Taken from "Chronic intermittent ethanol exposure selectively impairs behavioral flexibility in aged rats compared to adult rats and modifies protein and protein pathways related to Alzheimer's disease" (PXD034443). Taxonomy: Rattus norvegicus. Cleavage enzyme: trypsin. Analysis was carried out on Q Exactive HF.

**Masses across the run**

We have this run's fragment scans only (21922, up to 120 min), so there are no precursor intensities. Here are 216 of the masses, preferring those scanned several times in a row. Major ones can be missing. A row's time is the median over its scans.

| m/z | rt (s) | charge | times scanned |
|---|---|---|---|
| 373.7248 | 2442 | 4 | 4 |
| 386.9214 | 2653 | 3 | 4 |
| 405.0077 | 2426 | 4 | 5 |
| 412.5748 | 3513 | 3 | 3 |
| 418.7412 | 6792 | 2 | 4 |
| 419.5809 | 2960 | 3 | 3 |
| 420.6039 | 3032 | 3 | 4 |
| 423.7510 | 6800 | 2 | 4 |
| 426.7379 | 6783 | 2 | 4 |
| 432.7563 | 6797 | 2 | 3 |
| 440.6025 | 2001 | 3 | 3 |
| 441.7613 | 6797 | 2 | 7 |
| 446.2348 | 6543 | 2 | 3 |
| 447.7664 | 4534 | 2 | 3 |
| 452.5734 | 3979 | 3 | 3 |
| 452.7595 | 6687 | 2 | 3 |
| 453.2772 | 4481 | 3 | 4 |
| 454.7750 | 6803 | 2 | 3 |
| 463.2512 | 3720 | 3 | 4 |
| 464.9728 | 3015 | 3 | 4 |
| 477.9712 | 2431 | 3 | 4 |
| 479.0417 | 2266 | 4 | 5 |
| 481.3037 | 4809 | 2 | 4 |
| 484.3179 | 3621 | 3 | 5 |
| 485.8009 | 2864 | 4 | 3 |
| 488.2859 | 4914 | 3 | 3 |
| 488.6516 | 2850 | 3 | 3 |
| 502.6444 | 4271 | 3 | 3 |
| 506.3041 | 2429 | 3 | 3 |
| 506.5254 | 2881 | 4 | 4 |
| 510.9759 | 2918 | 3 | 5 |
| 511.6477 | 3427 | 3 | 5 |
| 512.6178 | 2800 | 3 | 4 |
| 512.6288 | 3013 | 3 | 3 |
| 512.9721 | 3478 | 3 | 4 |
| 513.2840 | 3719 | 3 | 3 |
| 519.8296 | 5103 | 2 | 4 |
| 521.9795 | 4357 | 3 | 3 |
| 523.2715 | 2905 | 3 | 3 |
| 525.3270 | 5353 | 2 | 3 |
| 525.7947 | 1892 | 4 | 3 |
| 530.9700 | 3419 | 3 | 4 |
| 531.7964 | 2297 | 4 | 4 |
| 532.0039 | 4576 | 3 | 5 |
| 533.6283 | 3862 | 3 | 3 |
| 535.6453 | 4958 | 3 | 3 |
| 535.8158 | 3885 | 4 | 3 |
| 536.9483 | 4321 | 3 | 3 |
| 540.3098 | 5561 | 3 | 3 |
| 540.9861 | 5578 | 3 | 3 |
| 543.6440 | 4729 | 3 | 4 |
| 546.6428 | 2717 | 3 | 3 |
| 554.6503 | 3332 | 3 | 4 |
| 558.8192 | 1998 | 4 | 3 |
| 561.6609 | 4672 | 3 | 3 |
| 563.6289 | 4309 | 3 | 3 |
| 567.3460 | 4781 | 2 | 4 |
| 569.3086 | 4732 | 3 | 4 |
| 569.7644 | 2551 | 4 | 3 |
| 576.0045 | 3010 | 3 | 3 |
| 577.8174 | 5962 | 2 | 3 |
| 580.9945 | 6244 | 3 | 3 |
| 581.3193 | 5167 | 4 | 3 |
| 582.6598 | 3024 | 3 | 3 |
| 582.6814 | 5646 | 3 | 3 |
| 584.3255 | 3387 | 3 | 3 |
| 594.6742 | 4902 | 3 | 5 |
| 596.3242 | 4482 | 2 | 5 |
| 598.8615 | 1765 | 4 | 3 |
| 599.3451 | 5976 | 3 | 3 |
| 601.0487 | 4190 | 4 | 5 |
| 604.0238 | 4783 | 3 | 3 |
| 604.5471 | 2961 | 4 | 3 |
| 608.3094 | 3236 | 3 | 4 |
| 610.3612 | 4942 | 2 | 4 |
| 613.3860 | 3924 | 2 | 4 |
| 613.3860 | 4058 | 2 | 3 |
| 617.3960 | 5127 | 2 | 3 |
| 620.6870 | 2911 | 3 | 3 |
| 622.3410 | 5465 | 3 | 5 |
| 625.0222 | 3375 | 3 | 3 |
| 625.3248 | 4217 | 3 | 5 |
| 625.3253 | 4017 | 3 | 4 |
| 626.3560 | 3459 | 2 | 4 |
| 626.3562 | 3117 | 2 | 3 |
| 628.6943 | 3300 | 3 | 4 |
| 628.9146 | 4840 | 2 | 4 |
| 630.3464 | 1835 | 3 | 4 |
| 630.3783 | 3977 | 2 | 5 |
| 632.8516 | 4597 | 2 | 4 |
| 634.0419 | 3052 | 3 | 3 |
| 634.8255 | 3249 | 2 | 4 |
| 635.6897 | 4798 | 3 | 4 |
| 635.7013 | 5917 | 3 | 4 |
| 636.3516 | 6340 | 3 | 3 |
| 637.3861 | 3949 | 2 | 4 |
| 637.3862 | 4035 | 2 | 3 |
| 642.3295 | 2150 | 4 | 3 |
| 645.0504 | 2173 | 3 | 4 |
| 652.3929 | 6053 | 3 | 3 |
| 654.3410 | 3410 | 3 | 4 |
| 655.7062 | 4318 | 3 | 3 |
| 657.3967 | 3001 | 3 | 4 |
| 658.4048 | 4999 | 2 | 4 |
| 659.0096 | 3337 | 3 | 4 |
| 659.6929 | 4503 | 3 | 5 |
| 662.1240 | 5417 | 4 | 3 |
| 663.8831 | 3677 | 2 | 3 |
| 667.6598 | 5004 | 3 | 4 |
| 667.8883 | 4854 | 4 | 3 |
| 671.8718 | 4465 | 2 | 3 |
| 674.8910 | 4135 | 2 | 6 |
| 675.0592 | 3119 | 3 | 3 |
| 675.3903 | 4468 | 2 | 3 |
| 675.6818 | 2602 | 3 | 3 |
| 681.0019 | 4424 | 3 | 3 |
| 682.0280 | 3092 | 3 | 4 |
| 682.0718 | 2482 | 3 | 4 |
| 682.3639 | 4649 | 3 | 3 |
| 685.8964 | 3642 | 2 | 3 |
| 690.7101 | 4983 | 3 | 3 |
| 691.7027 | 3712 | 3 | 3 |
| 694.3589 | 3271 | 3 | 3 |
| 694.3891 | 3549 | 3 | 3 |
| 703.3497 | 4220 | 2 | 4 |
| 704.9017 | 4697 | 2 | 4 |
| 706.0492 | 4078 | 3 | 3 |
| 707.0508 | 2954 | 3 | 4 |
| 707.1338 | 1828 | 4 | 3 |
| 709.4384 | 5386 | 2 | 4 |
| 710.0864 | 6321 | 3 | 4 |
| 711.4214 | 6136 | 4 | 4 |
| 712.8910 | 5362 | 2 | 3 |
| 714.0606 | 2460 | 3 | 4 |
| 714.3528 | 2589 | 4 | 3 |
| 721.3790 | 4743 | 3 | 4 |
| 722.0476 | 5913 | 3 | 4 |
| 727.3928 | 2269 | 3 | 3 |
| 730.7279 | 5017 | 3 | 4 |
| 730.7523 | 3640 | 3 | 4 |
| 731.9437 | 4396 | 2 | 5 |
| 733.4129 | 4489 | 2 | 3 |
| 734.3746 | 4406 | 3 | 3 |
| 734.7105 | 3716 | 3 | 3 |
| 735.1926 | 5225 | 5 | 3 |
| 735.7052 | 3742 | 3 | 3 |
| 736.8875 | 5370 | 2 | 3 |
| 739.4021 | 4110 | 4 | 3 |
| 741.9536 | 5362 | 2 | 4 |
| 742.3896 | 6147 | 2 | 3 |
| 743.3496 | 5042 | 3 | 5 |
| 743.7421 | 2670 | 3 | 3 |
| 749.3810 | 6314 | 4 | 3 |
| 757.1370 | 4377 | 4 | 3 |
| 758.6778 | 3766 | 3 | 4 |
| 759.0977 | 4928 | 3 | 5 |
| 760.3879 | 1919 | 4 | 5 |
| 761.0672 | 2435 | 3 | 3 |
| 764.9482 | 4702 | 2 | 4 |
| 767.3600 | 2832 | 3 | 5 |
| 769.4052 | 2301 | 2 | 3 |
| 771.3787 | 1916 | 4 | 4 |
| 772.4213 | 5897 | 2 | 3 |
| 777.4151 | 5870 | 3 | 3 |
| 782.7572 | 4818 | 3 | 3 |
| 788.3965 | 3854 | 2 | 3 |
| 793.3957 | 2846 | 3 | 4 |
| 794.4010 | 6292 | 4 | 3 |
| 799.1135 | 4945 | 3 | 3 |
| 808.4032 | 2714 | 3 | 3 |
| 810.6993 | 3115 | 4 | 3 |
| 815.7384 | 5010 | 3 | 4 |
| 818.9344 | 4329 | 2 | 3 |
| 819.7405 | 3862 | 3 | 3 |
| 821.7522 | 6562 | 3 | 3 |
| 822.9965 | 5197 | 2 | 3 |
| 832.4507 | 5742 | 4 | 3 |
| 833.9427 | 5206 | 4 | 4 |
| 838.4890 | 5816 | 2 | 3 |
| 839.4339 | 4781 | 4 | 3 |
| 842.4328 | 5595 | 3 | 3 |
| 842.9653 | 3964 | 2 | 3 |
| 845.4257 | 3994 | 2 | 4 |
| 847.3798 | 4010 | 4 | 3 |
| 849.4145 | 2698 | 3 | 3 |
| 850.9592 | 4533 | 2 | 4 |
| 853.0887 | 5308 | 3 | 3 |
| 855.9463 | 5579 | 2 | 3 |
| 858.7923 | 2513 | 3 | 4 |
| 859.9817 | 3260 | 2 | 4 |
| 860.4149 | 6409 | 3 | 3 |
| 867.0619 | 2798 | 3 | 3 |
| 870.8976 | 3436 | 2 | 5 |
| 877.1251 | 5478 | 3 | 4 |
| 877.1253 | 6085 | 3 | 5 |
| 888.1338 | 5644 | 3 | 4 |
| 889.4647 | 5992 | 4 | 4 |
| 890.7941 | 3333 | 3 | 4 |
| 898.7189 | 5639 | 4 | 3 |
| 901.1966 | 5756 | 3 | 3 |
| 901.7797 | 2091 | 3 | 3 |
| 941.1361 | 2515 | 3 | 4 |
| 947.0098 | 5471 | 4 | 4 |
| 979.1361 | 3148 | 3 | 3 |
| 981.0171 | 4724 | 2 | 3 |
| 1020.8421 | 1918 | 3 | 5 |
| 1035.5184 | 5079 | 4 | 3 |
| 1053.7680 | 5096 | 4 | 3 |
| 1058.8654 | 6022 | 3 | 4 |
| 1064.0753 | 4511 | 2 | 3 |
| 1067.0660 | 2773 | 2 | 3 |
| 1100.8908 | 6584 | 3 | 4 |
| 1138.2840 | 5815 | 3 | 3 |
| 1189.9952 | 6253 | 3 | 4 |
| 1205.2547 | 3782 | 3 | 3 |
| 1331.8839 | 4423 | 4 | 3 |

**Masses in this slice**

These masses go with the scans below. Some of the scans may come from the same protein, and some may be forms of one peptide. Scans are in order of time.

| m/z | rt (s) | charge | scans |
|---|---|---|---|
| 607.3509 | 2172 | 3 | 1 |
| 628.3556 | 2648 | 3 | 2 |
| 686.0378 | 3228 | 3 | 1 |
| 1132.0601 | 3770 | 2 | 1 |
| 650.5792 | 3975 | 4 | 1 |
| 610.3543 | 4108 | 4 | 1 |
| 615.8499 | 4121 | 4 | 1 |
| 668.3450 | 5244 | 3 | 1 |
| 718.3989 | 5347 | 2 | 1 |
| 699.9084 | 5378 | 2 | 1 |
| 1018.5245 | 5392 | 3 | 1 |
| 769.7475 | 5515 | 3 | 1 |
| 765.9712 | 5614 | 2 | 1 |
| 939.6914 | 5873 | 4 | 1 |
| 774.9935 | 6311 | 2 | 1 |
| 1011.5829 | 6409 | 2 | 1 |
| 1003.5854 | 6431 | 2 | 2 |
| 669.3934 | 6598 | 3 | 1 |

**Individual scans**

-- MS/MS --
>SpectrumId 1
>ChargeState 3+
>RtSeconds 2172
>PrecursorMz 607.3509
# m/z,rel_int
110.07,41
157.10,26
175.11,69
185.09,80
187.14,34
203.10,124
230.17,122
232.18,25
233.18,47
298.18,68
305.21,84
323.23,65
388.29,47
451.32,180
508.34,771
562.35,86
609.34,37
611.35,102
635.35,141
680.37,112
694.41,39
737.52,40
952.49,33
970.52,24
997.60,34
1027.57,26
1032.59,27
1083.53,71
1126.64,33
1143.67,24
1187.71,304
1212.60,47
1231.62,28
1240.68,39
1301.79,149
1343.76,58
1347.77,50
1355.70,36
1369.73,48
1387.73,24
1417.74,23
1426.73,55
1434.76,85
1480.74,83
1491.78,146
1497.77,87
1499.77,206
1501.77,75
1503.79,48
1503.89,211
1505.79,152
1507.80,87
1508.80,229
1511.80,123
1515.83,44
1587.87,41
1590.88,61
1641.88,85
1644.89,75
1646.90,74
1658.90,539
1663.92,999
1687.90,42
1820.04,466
Sequence: (tmtpro)-K(tmtpro)MEENEK(tmtpro)
ID confidence: 90%
Lower-ranked matches: none
Protein: Kinesin-1 heavy chain (Kif5b, Q2PQA9)
Annotated peaks:
- y1, 451.32
- y3, 694.41
- y5, 952.49
- y6, 1083.53
- b1, 737.52
- b3, 997.60
- b4, 1126.64
- b5, 1240.68
- b6, 1369.73
- y2-H2O, 562.35
- parent, 1820.04
- cleaved tag, 305.21

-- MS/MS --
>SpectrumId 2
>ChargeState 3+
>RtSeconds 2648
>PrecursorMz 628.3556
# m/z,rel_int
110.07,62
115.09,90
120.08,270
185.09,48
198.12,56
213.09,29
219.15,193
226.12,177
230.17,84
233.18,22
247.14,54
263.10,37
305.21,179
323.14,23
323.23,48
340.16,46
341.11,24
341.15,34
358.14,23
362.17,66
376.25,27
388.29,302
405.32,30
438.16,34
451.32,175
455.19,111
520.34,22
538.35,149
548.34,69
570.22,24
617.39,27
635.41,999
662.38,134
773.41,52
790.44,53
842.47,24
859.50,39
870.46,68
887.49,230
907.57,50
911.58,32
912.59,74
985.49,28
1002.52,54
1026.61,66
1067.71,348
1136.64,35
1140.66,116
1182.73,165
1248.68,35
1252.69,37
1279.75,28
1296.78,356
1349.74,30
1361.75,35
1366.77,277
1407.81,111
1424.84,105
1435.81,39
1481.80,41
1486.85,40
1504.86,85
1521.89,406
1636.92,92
Sequence: VFDPQNDK(tmtpro)PSK(tmtpro)
ID confidence: 99%
Lower-ranked matches: none
Protein: Actin-related protein 2/3 complex subunit 3 (Arpc3, A0A9K3Y7C4)
Annotated peaks:
- y1, 451.32
- y2, 538.35
- y3, 635.41
- y4, 1067.71
- y5, 1182.73
- y6, 1296.78
- y7, 1424.84
- y8, 1521.89
- y9, 1636.92
- b2, 247.14
- b3, 362.17
- y2-H2O, 520.34
- y3-H2O, 617.39
- y6-NH3, 1279.75
- y7-NH3, 1407.81
- y8-NH3, 1504.86
- a2, 219.15
- internal PS, 185.09
- internal PQ-CO, 198.12
- internal DP, 213.09
- internal PQ, 226.12
- internal FD, 263.10
- internal PQN, 340.16
- internal DPQ, 341.15
- internal QND, 358.14
- internal DPQN, 455.19
- internal DK(tmtpro), 548.34
- internal NDK(tmtpro), 662.38
- internal QNDK(tmtpro), 790.44
- internal PQNDK(tmtpro), 887.49
- immonium F, 120.08
- cleaved tag, 305.21

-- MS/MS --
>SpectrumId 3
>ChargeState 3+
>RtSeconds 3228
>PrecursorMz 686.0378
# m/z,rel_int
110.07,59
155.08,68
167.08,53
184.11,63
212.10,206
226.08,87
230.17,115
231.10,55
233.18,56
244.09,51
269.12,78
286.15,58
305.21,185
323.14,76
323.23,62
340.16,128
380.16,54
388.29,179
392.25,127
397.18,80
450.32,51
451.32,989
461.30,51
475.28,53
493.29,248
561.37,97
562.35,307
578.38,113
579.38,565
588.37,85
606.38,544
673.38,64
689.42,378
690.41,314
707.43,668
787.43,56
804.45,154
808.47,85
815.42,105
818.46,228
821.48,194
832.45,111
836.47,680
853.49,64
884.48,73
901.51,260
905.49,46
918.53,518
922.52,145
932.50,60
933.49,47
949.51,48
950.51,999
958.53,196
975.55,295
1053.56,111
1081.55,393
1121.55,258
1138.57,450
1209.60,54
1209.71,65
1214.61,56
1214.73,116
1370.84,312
Sequence: (tmtpro)-STLTENMGPNQQK(tmtpro)
ID confidence: 99%
Lower-ranked matches: none
Protein: E3 SUMO-protein ligase RanBP2 (Ranbp2, A0A8I5YC36)
Annotated peaks:
- y1, 451.32
- y2, 579.38
- y4, 821.48
- y5, 918.53
- y6, 975.55
- b1, 392.25
- b2, 493.29
- b3, 606.38
- b4, 707.43
- b5, 836.47
- b6, 950.51
- b7, 1081.55
- b8, 1138.57
- y2-H2O, 561.37
- y2-NH3, 562.35
- y3-NH3, 690.41
- y4-NH3, 804.45
- y5-NH3, 901.51
- y6-NH3, 958.53
- b2-H2O, 475.28
- b3-H2O, 588.37
- b4-H2O, 689.42
- b5-H2O, 818.46
- b6-H2O, 932.50
- b6-NH3, 933.49
- b8-NH3, 1121.55
- a3, 578.38
- a5, 808.47
- a6, 922.52
- a7, 1053.56
- internal GP, 155.08
- internal PN-CO, 184.11
- internal PN, 212.10
- internal EN-H2O, 226.08
- internal TE, 231.10
- internal EN, 244.09
- internal GPN, 269.12
- internal PNQ, 340.16
- internal GPNQ, 397.18
- cleaved tag, 305.21

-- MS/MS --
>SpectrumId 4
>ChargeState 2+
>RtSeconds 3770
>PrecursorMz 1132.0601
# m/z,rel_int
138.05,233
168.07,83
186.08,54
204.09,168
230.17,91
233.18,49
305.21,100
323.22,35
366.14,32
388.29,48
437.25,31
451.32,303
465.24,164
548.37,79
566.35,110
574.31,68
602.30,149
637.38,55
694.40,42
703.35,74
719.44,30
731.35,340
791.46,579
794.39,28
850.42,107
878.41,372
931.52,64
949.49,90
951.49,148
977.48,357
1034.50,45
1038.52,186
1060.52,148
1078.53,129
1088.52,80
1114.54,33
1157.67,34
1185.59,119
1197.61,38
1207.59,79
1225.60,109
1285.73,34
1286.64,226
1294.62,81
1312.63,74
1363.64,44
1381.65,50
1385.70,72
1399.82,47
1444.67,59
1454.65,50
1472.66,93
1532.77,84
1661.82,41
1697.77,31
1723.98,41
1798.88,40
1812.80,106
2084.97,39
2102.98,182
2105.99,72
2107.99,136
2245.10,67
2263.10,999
Sequence: (tmtpro)-C(cam)HEFVTFSC(cam)PGADK(tmtpro)
ID confidence: 99%
Lower-ranked matches: none
Protein: Protein kinase C alpha type (Prkca, P05696) (or a close relative)
Annotated peaks:
- y1, 451.32
- y2, 566.35
- y3, 637.38
- y4, 694.40
- y5, 791.46
- y6, 951.49
- y7, 1038.52
- y8, 1185.59
- y9, 1286.64
- y10, 1385.70
- y11, 1532.77
- y12, 1661.82
- y13, 1798.88
- b1, 465.24
- b2, 602.30
- b3, 731.35
- b4, 878.41
- b5, 977.48
- b6, 1078.53
- b7, 1225.60
- b8, 1312.63
- b9, 1472.66
- b12, 1697.77
- b13, 1812.80
- b6-H2O, 1060.52
- b7-H2O, 1207.59
- b8-H2O, 1294.62
- b9-H2O, 1454.65
- a1, 437.25
- a2, 574.31
- a3, 703.35
- a4, 850.42
- a5, 949.49
- a7, 1197.61
- a9, 1444.67
- parent, 2263.10
- cleaved tag, 305.21

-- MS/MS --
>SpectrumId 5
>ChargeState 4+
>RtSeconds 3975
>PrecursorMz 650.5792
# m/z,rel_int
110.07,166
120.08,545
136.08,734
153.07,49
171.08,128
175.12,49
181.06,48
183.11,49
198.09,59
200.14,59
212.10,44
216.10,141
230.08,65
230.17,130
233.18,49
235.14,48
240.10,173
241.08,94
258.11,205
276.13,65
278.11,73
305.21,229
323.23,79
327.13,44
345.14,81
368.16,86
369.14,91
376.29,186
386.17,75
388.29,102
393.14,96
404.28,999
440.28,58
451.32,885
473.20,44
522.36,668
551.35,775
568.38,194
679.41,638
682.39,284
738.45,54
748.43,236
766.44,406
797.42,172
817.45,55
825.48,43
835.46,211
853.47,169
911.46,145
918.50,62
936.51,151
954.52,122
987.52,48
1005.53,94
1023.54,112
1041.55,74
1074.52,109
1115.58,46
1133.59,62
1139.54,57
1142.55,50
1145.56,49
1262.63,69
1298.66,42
Sequence: (tmtpro)-VFQSSTSQEQVYNDC(cam)AK(tmtpro)
ID confidence: 99%
Lower-ranked matches: none
Protein: Kinesin-1 heavy chain (Kif5b, Q2PQA9)
Annotated peaks:
- y1, 451.32
- y2, 522.36
- y3, 682.39
- y4, 797.42
- y5, 911.46
- y6, 1074.52
- b1, 404.28
- b2, 551.35
- b3, 679.41
- b4, 766.44
- b5, 853.47
- b6, 954.52
- b7, 1041.55
- b9, 1298.66
- b4-H2O, 748.43
- b5-H2O, 835.46
- b6-H2O, 936.51
- b7-H2O, 1023.54
- a1, 376.29
- a4, 738.45
- a5, 825.48
- internal QS-H2O, 198.09
- internal QS, 216.10
- internal ND, 230.08
- internal QE-H2O, 240.10
- internal QE, 258.11
- internal FQ, 276.13
- internal YN, 278.11
- internal SQE-H2O, 327.13
- internal SQE, 345.14
- internal QEQ-H2O, 368.16
- internal QEQ, 386.17
- internal YND, 393.14
- internal SQEQ, 473.20
- immonium F, 120.08
- immonium Y, 136.08
- cleaved tag, 305.21

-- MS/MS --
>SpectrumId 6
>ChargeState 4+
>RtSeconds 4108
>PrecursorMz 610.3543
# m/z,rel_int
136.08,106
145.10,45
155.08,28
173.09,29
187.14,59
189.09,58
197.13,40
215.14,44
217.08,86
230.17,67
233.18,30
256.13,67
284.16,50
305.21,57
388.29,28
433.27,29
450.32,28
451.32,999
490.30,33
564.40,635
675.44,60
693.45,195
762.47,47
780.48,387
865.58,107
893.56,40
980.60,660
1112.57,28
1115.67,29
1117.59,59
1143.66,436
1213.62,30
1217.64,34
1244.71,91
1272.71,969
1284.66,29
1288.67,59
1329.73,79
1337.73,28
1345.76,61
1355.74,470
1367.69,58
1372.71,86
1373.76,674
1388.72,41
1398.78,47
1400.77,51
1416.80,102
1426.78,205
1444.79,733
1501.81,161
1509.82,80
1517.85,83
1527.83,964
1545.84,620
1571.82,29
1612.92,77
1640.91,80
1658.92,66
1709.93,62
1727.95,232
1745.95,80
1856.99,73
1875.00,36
Sequence: (tmtpro)-QK(tmtpro)DYETATLSEIK(tmtpro)
ID confidence: 99%
Lower-ranked matches: none
Protein: Alpha-actinin-1 (Actn1, Q9Z1P2)
Annotated peaks:
- y1, 451.32
- y2, 564.40
- y3, 693.45
- y4, 780.48
- y5, 893.56
- b1, 433.27
- b2, 865.58
- b3, 980.60
- b4, 1143.66
- b5, 1272.71
- b6, 1373.76
- b7, 1444.79
- b8, 1545.84
- b9, 1658.92
- b10, 1745.95
- b11, 1875.00
- y3-H2O, 675.44
- y4-H2O, 762.47
- b6-H2O, 1355.74
- b7-H2O, 1426.78
- b8-H2O, 1527.83
- b9-H2O, 1640.91
- b10-H2O, 1727.95
- b11-H2O, 1856.99
- a4, 1115.67
- a5, 1244.71
- a6, 1345.76
- a7, 1416.80
- a8, 1517.85
- internal TA-CO, 145.10
- internal TA-H2O, 155.08
- internal TA, 173.09
- internal TL-CO, 187.14
- internal SE-CO, 189.09
- internal TL-H2O, 197.13
- internal TL, 215.14
- internal SE, 217.08
- immonium Y, 136.08
- cleaved tag, 305.21

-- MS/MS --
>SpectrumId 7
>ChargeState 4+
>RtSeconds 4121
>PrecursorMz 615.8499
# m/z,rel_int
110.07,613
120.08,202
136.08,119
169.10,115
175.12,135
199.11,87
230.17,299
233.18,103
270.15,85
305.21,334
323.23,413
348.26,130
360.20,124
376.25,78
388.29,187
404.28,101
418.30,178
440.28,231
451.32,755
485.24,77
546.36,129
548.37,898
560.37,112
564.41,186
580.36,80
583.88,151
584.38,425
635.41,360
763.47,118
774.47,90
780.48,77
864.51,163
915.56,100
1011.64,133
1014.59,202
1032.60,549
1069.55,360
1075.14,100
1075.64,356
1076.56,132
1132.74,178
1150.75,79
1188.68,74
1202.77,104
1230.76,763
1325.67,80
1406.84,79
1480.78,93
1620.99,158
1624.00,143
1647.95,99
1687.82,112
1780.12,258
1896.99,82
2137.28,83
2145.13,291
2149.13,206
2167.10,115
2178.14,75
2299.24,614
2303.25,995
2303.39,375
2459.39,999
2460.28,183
Sequence: unassigned

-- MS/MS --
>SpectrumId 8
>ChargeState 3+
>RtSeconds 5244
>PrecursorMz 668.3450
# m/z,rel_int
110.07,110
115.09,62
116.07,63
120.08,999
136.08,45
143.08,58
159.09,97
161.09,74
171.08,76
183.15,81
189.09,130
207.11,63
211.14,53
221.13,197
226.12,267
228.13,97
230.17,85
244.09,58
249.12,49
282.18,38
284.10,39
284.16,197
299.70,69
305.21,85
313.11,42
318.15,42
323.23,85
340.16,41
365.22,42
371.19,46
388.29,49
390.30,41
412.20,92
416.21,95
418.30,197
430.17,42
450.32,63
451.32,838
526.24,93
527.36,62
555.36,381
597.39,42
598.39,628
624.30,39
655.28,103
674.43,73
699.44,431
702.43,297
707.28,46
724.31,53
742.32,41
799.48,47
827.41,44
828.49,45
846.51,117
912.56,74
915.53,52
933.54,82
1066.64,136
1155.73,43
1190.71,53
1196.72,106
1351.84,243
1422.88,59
Sequence: STLNPQWNESFTFK(tmtpro)
ID confidence: 99%
Lower-ranked matches: none
Protein: Protein kinase C alpha type (Prkca, P05696)
Annotated peaks:
- y1, 451.32
- y2, 598.39
- y2^2, 299.70
- y3, 699.44
- y4, 846.51
- y5, 933.54
- b2, 189.09
- b4, 416.21
- b7, 827.41
- y4-H2O, 828.49
- y5-H2O, 915.53
- b2-H2O, 171.08
- b3-H2O, 284.16
- b6-NH3, 624.30
- a2, 161.09
- internal FT-CO, 221.13
- internal PQ, 226.12
- internal LN, 228.13
- internal NE, 244.09
- internal FT, 249.12
- internal NPQ, 340.16
- internal PQW, 412.20
- internal WNE, 430.17
- internal NPQW, 526.24
- internal PQWNE, 655.28
- internal PQWNES, 742.32
- immonium F, 120.08
- immonium W, 159.09
- cleaved tag, 305.21

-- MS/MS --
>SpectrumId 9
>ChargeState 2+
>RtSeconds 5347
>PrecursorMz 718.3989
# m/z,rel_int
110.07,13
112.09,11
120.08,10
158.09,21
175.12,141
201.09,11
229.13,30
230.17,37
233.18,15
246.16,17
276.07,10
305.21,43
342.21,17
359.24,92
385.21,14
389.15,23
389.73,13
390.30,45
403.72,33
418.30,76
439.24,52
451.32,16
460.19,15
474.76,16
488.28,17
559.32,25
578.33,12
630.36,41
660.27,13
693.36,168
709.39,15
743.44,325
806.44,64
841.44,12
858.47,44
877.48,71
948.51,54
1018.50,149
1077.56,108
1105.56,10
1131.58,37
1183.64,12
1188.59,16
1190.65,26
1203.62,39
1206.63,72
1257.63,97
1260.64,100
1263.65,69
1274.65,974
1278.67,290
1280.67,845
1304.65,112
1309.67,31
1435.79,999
Sequence: (tmtpro)-IC(cam)DIAAELAR
ID confidence: 99%
Lower-ranked matches: none
Protein: Importin 5 (Ipo5, A0ABK0LAL4)
Annotated peaks:
- y1, 175.12
- y2, 246.16
- y3, 359.24
- y4, 488.28
- y5, 559.32
- y6, 630.36
- y7, 743.44
- y8, 858.47
- y9, 1018.50
- b1, 418.30
- b2, 578.33
- b3, 693.36
- b4, 806.44
- b5, 877.48
- b6, 948.51
- b7, 1077.56
- b8, 1190.65
- y1-NH3, 158.09
- y2-NH3, 229.13
- y3-NH3, 342.21
- y8-NH3, 841.44
- a1, 390.30
- parent-H2O^2, 709.39
- parent, 1435.79
- internal IAAE, 385.21
- internal C(cam)DI, 389.15
- internal C(cam)DIA, 460.19
- immonium R-NH3, 112.09
- cleaved tag, 305.21

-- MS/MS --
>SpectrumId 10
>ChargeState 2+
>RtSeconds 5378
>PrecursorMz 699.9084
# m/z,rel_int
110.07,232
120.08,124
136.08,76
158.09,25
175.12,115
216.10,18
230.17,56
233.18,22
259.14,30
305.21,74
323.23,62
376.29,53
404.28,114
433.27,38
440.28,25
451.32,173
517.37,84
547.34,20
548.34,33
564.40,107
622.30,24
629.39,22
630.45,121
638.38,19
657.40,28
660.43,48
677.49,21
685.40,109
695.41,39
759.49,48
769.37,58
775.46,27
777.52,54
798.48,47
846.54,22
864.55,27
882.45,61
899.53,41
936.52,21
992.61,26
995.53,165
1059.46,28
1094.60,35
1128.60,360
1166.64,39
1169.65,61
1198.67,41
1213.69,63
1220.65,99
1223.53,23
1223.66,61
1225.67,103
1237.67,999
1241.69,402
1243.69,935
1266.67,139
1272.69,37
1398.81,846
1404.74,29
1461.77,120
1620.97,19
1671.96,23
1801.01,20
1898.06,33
Sequence: (tmtpro)-VLIFSQMTR
ID confidence: 99%
Lower-ranked matches: none
Protein: SWI/SNF related, matrix associated, actin dependent regulator of chromatin, subfamily a, member 5 (Smarca5, A0A8I5ZQQ5)
Annotated peaks:
- y1, 175.12
- y5, 622.30
- y6, 769.37
- y7, 882.45
- y8, 995.53
- b1, 404.28
- b2, 517.37
- b3, 630.45
- b4, 777.52
- b5, 864.55
- b6, 992.61
- y1-NH3, 158.09
- y2-NH3, 259.14
- b5-H2O, 846.54
- a1, 376.29
- parent, 1398.81
- immonium F, 120.08
- cleaved tag, 305.21

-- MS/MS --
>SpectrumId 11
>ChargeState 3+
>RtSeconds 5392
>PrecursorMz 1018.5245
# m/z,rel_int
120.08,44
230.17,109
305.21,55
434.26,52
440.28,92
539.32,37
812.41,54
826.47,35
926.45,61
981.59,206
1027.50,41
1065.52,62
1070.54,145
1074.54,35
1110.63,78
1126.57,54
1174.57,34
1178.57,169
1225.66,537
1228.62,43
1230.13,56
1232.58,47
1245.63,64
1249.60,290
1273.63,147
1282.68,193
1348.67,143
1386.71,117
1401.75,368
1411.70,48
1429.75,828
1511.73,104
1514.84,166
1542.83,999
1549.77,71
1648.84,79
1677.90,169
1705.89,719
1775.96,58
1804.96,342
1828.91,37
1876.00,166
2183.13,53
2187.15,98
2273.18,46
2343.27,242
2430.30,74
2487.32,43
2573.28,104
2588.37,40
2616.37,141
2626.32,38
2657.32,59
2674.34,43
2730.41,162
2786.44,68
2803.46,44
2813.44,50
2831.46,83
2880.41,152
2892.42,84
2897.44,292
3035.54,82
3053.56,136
Sequence: not identified

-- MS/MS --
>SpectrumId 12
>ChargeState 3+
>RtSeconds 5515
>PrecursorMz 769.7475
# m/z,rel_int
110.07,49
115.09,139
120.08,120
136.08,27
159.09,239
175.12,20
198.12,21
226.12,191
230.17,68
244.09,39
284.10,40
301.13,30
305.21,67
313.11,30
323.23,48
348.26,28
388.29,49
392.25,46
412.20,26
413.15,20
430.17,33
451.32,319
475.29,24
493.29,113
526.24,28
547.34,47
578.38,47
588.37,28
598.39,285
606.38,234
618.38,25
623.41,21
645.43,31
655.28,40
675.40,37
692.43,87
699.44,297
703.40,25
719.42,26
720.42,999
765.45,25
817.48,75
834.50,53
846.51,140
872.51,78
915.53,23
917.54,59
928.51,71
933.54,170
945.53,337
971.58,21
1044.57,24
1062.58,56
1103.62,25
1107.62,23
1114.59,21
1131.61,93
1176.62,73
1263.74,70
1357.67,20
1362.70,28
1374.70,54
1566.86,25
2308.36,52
Against scan 8, this peptide measures about 304.21 Da heavier. Recurring here: that scan's y1, y2, y3, y4 and y5. Moved by the same mass: that scan's b2 to 493.29, b4 to 720.42, b7 to 1131.61.
Sequence: (tmtpro)-STLNPQWNESFTFK(tmtpro)
ID confidence: 99%
Lower-ranked matches: none
Protein: Protein kinase C alpha type (Prkca, P05696)
Annotated peaks:
- y1, 451.32
- y2, 598.39
- y3, 699.44
- y4, 846.51
- y5, 933.54
- y6, 1062.58
- y7, 1176.62
- y8, 1362.70
- b1, 392.25
- b2, 493.29
- b3, 606.38
- b4, 720.42
- b5, 817.48
- b6, 945.53
- b7, 1131.61
- b9, 1374.70
- y5-H2O, 915.53
- y6-H2O, 1044.57
- b2-H2O, 475.29
- b3-H2O, 588.37
- b4-NH3, 703.40
- b6-NH3, 928.51
- b7-NH3, 1114.59
- b9-NH3, 1357.67
- a3, 578.38
- a4, 692.43
- a6, 917.54
- a7, 1103.62
- internal PQ-CO, 198.12
- internal PQ, 226.12
- internal NE, 244.09
- internal WN, 301.13
- internal PQW, 412.20
- internal WNE, 430.17
- internal NPQW, 526.24
- internal PQWNE, 655.28
- immonium F, 120.08
- immonium W, 159.09
- cleaved tag, 305.21

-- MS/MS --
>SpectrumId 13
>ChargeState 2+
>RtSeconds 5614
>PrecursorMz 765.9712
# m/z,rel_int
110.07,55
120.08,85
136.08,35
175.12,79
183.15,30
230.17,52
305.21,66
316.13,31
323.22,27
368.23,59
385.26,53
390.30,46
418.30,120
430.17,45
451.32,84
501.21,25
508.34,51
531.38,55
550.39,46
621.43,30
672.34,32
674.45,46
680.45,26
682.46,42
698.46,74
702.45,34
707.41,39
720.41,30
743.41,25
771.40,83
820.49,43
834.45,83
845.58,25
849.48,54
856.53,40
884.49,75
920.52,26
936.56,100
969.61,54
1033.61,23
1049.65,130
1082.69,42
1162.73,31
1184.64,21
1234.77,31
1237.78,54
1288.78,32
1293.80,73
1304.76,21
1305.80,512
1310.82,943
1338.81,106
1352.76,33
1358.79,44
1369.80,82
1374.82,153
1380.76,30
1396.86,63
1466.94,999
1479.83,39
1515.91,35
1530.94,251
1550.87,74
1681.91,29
Sequence: (tmtpro)-LIGNM(ox)ALLPIR
ID confidence: 90%
Lower-ranked matches: none
Protein: Actin-related protein 2/3 complex subunit 3 (Arpc3, A0A9K3Y7C4)
Annotated peaks:
- y1, 175.12
- y3, 385.26
- y6, 682.46
- b1, 418.30
- b2, 531.38
- b4, 702.45
- b5, 849.48
- b6, 920.52
- b7, 1033.61
- y3-NH3, 368.23
- y9-CH4SO, 936.56
- y10-CH4SO, 1049.65
- b6-CH4SO, 856.53
- b7-CH4SO, 969.61
- b8-CH4SO, 1082.69
- b10-H2O, 1338.81
- a1, 390.30
- a4, 674.45
- parent, 1530.94
- cleaved tag, 305.21

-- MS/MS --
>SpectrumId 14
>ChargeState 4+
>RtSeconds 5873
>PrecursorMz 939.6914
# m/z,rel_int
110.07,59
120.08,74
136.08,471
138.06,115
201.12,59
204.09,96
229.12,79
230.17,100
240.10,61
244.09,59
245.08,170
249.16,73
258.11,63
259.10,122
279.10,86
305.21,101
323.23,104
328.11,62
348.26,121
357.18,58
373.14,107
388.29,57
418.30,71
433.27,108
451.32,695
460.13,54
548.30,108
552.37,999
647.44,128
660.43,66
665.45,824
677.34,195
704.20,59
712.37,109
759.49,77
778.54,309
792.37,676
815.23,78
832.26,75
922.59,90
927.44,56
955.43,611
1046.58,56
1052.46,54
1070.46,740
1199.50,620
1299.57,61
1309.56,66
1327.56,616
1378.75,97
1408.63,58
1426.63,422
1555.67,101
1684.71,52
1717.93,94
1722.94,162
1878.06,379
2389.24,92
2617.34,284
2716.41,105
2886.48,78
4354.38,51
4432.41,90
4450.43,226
Sequence: (tmtpro)-QDEDYDEQVEESLQDEDDNDVYILTK(tmtpro)
ID confidence: 99%
Lower-ranked matches: none
Protein: Importin 5 (Ipo5, A0ABK0LAL4)
Annotated peaks:
- y1, 451.32
- y2, 552.37
- y3, 665.45
- y4, 778.54
- b1, 433.27
- b2, 548.30
- b3, 677.34
- b4, 792.37
- b5, 955.43
- b6, 1070.46
- b7, 1199.50
- b8, 1327.56
- b9, 1426.63
- b10, 1555.67
- b11, 1684.71
- y3-H2O, 647.44
- b6-H2O, 1052.46
- b8-H2O, 1309.56
- b9-H2O, 1408.63
- a5, 927.44
- a8, 1299.57
- internal SL, 201.12
- internal VE, 229.12
- internal EQ-H2O, 240.10
- internal QD, 244.09
- internal DE, 245.08
- internal EQ, 258.11
- internal DY, 279.10
- internal EQV, 357.18
- internal DEQ, 373.14
- internal DDND, 460.13
- immonium Y, 136.08
- cleaved tag, 305.21

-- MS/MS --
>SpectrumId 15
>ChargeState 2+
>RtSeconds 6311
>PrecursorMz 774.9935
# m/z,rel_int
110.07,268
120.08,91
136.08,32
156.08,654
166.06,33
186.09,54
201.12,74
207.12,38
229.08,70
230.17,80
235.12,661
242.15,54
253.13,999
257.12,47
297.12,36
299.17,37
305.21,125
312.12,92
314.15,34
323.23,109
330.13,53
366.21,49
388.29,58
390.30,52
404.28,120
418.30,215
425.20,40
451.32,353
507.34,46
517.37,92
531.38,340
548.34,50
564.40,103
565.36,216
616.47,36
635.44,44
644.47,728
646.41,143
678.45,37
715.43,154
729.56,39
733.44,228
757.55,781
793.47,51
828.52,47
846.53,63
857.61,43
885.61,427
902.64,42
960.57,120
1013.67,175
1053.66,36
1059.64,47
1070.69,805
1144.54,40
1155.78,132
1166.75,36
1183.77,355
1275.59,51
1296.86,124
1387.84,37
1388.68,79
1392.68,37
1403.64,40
Sequence: (tmtpro)-LLLLQQGLLPH
ID confidence: 99%
Lower-ranked matches: none
Protein: Tyrosine-protein kinase receptor TYRO3 (Tyro3, P55146)
Annotated peaks:
- y1, 156.08
- y2, 253.13
- y3, 366.21
- b1, 418.30
- b2, 531.38
- b3, 644.47
- b4, 757.55
- b5, 885.61
- b6, 1013.67
- b7, 1070.69
- b8, 1183.77
- b9, 1296.86
- y2-H2O, 235.12
- b7-NH3, 1053.66
- b8-NH3, 1166.75
- a1, 390.30
- a3, 616.47
- a4, 729.56
- a5, 857.61
- a8, 1155.78
- internal QG, 186.09
- internal LQ, 242.15
- internal QQ, 257.12
- internal QGL, 299.17
- internal QQG, 314.15
- immonium H, 110.07
- cleaved tag, 305.21

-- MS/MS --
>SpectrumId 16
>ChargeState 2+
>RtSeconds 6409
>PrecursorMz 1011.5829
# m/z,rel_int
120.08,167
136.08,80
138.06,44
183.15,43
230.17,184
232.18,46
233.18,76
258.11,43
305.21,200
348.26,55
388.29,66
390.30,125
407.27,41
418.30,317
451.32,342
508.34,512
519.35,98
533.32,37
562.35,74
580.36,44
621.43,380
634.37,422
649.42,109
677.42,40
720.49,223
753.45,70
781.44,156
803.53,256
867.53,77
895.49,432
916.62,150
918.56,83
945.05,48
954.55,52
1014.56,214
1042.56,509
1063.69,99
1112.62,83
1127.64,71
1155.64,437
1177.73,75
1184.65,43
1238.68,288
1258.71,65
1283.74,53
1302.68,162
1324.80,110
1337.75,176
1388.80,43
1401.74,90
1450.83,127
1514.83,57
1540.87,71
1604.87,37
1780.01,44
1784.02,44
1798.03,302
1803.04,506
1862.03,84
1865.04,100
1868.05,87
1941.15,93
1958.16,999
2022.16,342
Sequence: (tmtpro)-LTDFNFLM(ox)VLGK(tmtpro)
ID confidence: 99%
Lower-ranked matches: none
Protein: Protein kinase C alpha type (Prkca, P05696) (or a close relative)
Annotated peaks:
- y1, 451.32
- y2, 508.34
- y3, 621.43
- y4, 720.49
- y5, 867.53
- y9, 1388.80
- y11, 1604.87
- b1, 418.30
- b2, 519.35
- b3, 634.37
- b4, 781.44
- b5, 895.49
- b6, 1042.56
- b7, 1155.64
- b8, 1302.68
- b9, 1401.74
- b10, 1514.83
- y5-CH4SO, 803.53
- y6-CH4SO, 916.62
- y7-CH4SO, 1063.69
- y8-CH4SO, 1177.73
- y9-CH4SO, 1324.80
- y11-CH4SO, 1540.87
- b8-CH4SO, 1238.68
- b9-CH4SO, 1337.75
- b10-CH4SO, 1450.83
- a1, 390.30
- a4, 753.45
- a6, 1014.56
- a7, 1127.64
- parent, 2022.16
- immonium F, 120.08
- cleaved tag, 305.21

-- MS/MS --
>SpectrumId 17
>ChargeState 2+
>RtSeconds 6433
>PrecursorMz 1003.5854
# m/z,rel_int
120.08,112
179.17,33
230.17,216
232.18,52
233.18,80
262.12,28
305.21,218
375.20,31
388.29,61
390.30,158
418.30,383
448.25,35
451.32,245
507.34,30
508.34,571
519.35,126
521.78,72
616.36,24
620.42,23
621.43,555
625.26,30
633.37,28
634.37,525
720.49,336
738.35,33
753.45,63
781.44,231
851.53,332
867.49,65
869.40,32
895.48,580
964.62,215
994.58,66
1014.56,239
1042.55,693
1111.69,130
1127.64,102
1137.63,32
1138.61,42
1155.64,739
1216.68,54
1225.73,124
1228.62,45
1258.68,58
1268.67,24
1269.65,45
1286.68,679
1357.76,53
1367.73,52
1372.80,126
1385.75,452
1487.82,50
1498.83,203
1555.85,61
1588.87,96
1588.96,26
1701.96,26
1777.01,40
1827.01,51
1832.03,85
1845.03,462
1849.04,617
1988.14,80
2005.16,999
Against scan 16, this peptide measures about 15.99 Da lighter. Recurring here: scan 16's b4, b5, b6, b7, y1, y2, y3 and y4. Moved by the same mass: that scan's b8 to 1286.68, b9 to 1385.75, b10 to 1498.83, y5 to 851.53, y9 to 1372.80.
Sequence: (tmtpro)-LTDFNFLMVLGK(tmtpro)
ID confidence: 99%
Lower-ranked matches: none
Protein: Protein kinase C alpha type (Prkca, P05696) (or a close relative)
Annotated peaks:
- y1, 451.32
- y2, 508.34
- y3, 621.43
- y4, 720.49
- y5, 851.53
- y6, 964.62
- y7, 1111.69
- y8, 1225.73
- y9, 1372.80
- y10, 1487.82
- y11, 1588.87
- b1, 418.30
- b2, 519.35
- b3, 634.37
- b4, 781.44
- b5, 895.48
- b6, 1042.55
- b7, 1155.64
- b8, 1286.68
- b9, 1385.75
- b10, 1498.83
- b11, 1555.85
- b3-H2O, 616.36
- b7-H2O, 1137.63
- b7-NH3, 1138.61
- b8-H2O, 1268.67
- b8-NH3, 1269.65
- b9-H2O, 1367.73
- a1, 390.30
- a4, 753.45
- a5, 867.49
- a6, 1014.56
- a7, 1127.64
- a8, 1258.68
- a9, 1357.76
- parent-H2O^2, 994.58
- internal FN, 262.12
- internal NFL, 375.20
- immonium F, 120.08
- cleaved tag, 305.21

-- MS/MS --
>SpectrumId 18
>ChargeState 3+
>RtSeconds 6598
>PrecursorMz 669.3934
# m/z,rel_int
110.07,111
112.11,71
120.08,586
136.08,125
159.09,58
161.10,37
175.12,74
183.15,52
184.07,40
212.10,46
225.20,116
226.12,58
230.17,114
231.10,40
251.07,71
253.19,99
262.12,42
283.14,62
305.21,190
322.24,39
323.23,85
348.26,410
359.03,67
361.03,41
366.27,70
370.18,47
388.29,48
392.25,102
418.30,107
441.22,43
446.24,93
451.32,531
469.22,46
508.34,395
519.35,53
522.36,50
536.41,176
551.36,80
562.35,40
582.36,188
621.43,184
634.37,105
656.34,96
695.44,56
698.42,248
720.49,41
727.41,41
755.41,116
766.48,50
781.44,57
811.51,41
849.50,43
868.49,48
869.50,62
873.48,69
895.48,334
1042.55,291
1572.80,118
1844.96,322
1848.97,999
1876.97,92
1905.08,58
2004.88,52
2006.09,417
Same neutral mass as scan 17, at another charge, but 3 min later. The peaks in common include that scan's b3, b4, b5, b6, y1, y2, y3 and y4.
Sequence: (tmtpro)-LTDFNFLMVLGK(tmtpro)
ID confidence: 99%
Lower-ranked matches: none
Protein: Protein kinase C alpha type (Prkca, P05696) (or a close relative)
Annotated peaks:
- y1, 451.32
- y2, 508.34
- y3, 621.43
- y4, 720.49
- b1, 418.30
- b2, 519.35
- b3, 634.37
- b4, 781.44
- b5, 895.48
- b6, 1042.55
- immonium F, 120.08
- cleaved tag, 305.21

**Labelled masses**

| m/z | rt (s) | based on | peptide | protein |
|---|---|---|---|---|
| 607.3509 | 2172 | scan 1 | (tmtpro)-K(tmtpro)MEENEK(tmtpro) | Kif5b |
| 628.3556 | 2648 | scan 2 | VFDPQNDK(tmtpro)PSK(tmtpro) | Arpc3 |
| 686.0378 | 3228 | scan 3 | (tmtpro)-STLTENMGPNQQK(tmtpro) | Ranbp2 |
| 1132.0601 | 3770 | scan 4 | (tmtpro)-C(cam)HEFVTFSC(cam)PGADK(tmtpro) | Prkca (or a close relative) |
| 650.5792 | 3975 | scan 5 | (tmtpro)-VFQSSTSQEQVYNDC(cam)AK(tmtpro) | Kif5b |
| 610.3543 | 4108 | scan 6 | (tmtpro)-QK(tmtpro)DYETATLSEIK(tmtpro) | Actn1 |
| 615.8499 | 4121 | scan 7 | unknown | - |
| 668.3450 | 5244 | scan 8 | STLNPQWNESFTFK(tmtpro) | Prkca |
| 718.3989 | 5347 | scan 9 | (tmtpro)-IC(cam)DIAAELAR | Ipo5 |
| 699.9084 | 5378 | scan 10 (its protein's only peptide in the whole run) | (tmtpro)-VLIFSQMTR | Smarca5 (rests on one peptide) |
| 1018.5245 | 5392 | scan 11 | unknown | - |
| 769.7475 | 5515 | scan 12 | (tmtpro)-STLNPQWNESFTFK(tmtpro) | Prkca |
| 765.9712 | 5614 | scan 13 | (tmtpro)-LIGNM(ox)ALLPIR | Arpc3 |
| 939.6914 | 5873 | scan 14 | (tmtpro)-QDEDYDEQVEESLQDEDDNDVYILTK(tmtpro) | Ipo5 |
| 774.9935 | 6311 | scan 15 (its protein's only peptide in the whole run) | (tmtpro)-LLLLQQGLLPH | Tyro3 (rests on one peptide) |
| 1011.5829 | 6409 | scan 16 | (tmtpro)-LTDFNFLM(ox)VLGK(tmtpro) | Prkca (or a close relative) |
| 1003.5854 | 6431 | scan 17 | (tmtpro)-LTDFNFLMVLGK(tmtpro) | Prkca (or a close relative) |
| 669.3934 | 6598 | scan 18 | (tmtpro)-LTDFNFLMVLGK(tmtpro) | Prkca (or a close relative) |

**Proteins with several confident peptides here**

- Scans 1 and 5: 2 peptides of Kinesin-1 heavy chain (Kif5b, Q2PQA9). These scans cover residues 51-67 and 621-627 of its 963 residues.
- Scans 2 and 13: 2 peptides of Actin-related protein 2/3 complex subunit 3 (Arpc3, A0A9K3Y7C4). These scans cover residues 15-25 and 148-158 of its 178 residues.
- Scans 4, 8, 12, 16, 17 and 18: 3 peptides of Protein kinase C alpha type (Prkca, P05696). These scans cover residues 78-91, 217-230 and 336-347 of its 672 residues. 2 of the peptides could also come from a close relative.
- Scans 9 and 14: 2 peptides of Importin 5 (Ipo5, A0ABK0LAL4). These scans cover residues 254-263 and 961-986 of its 1242 residues.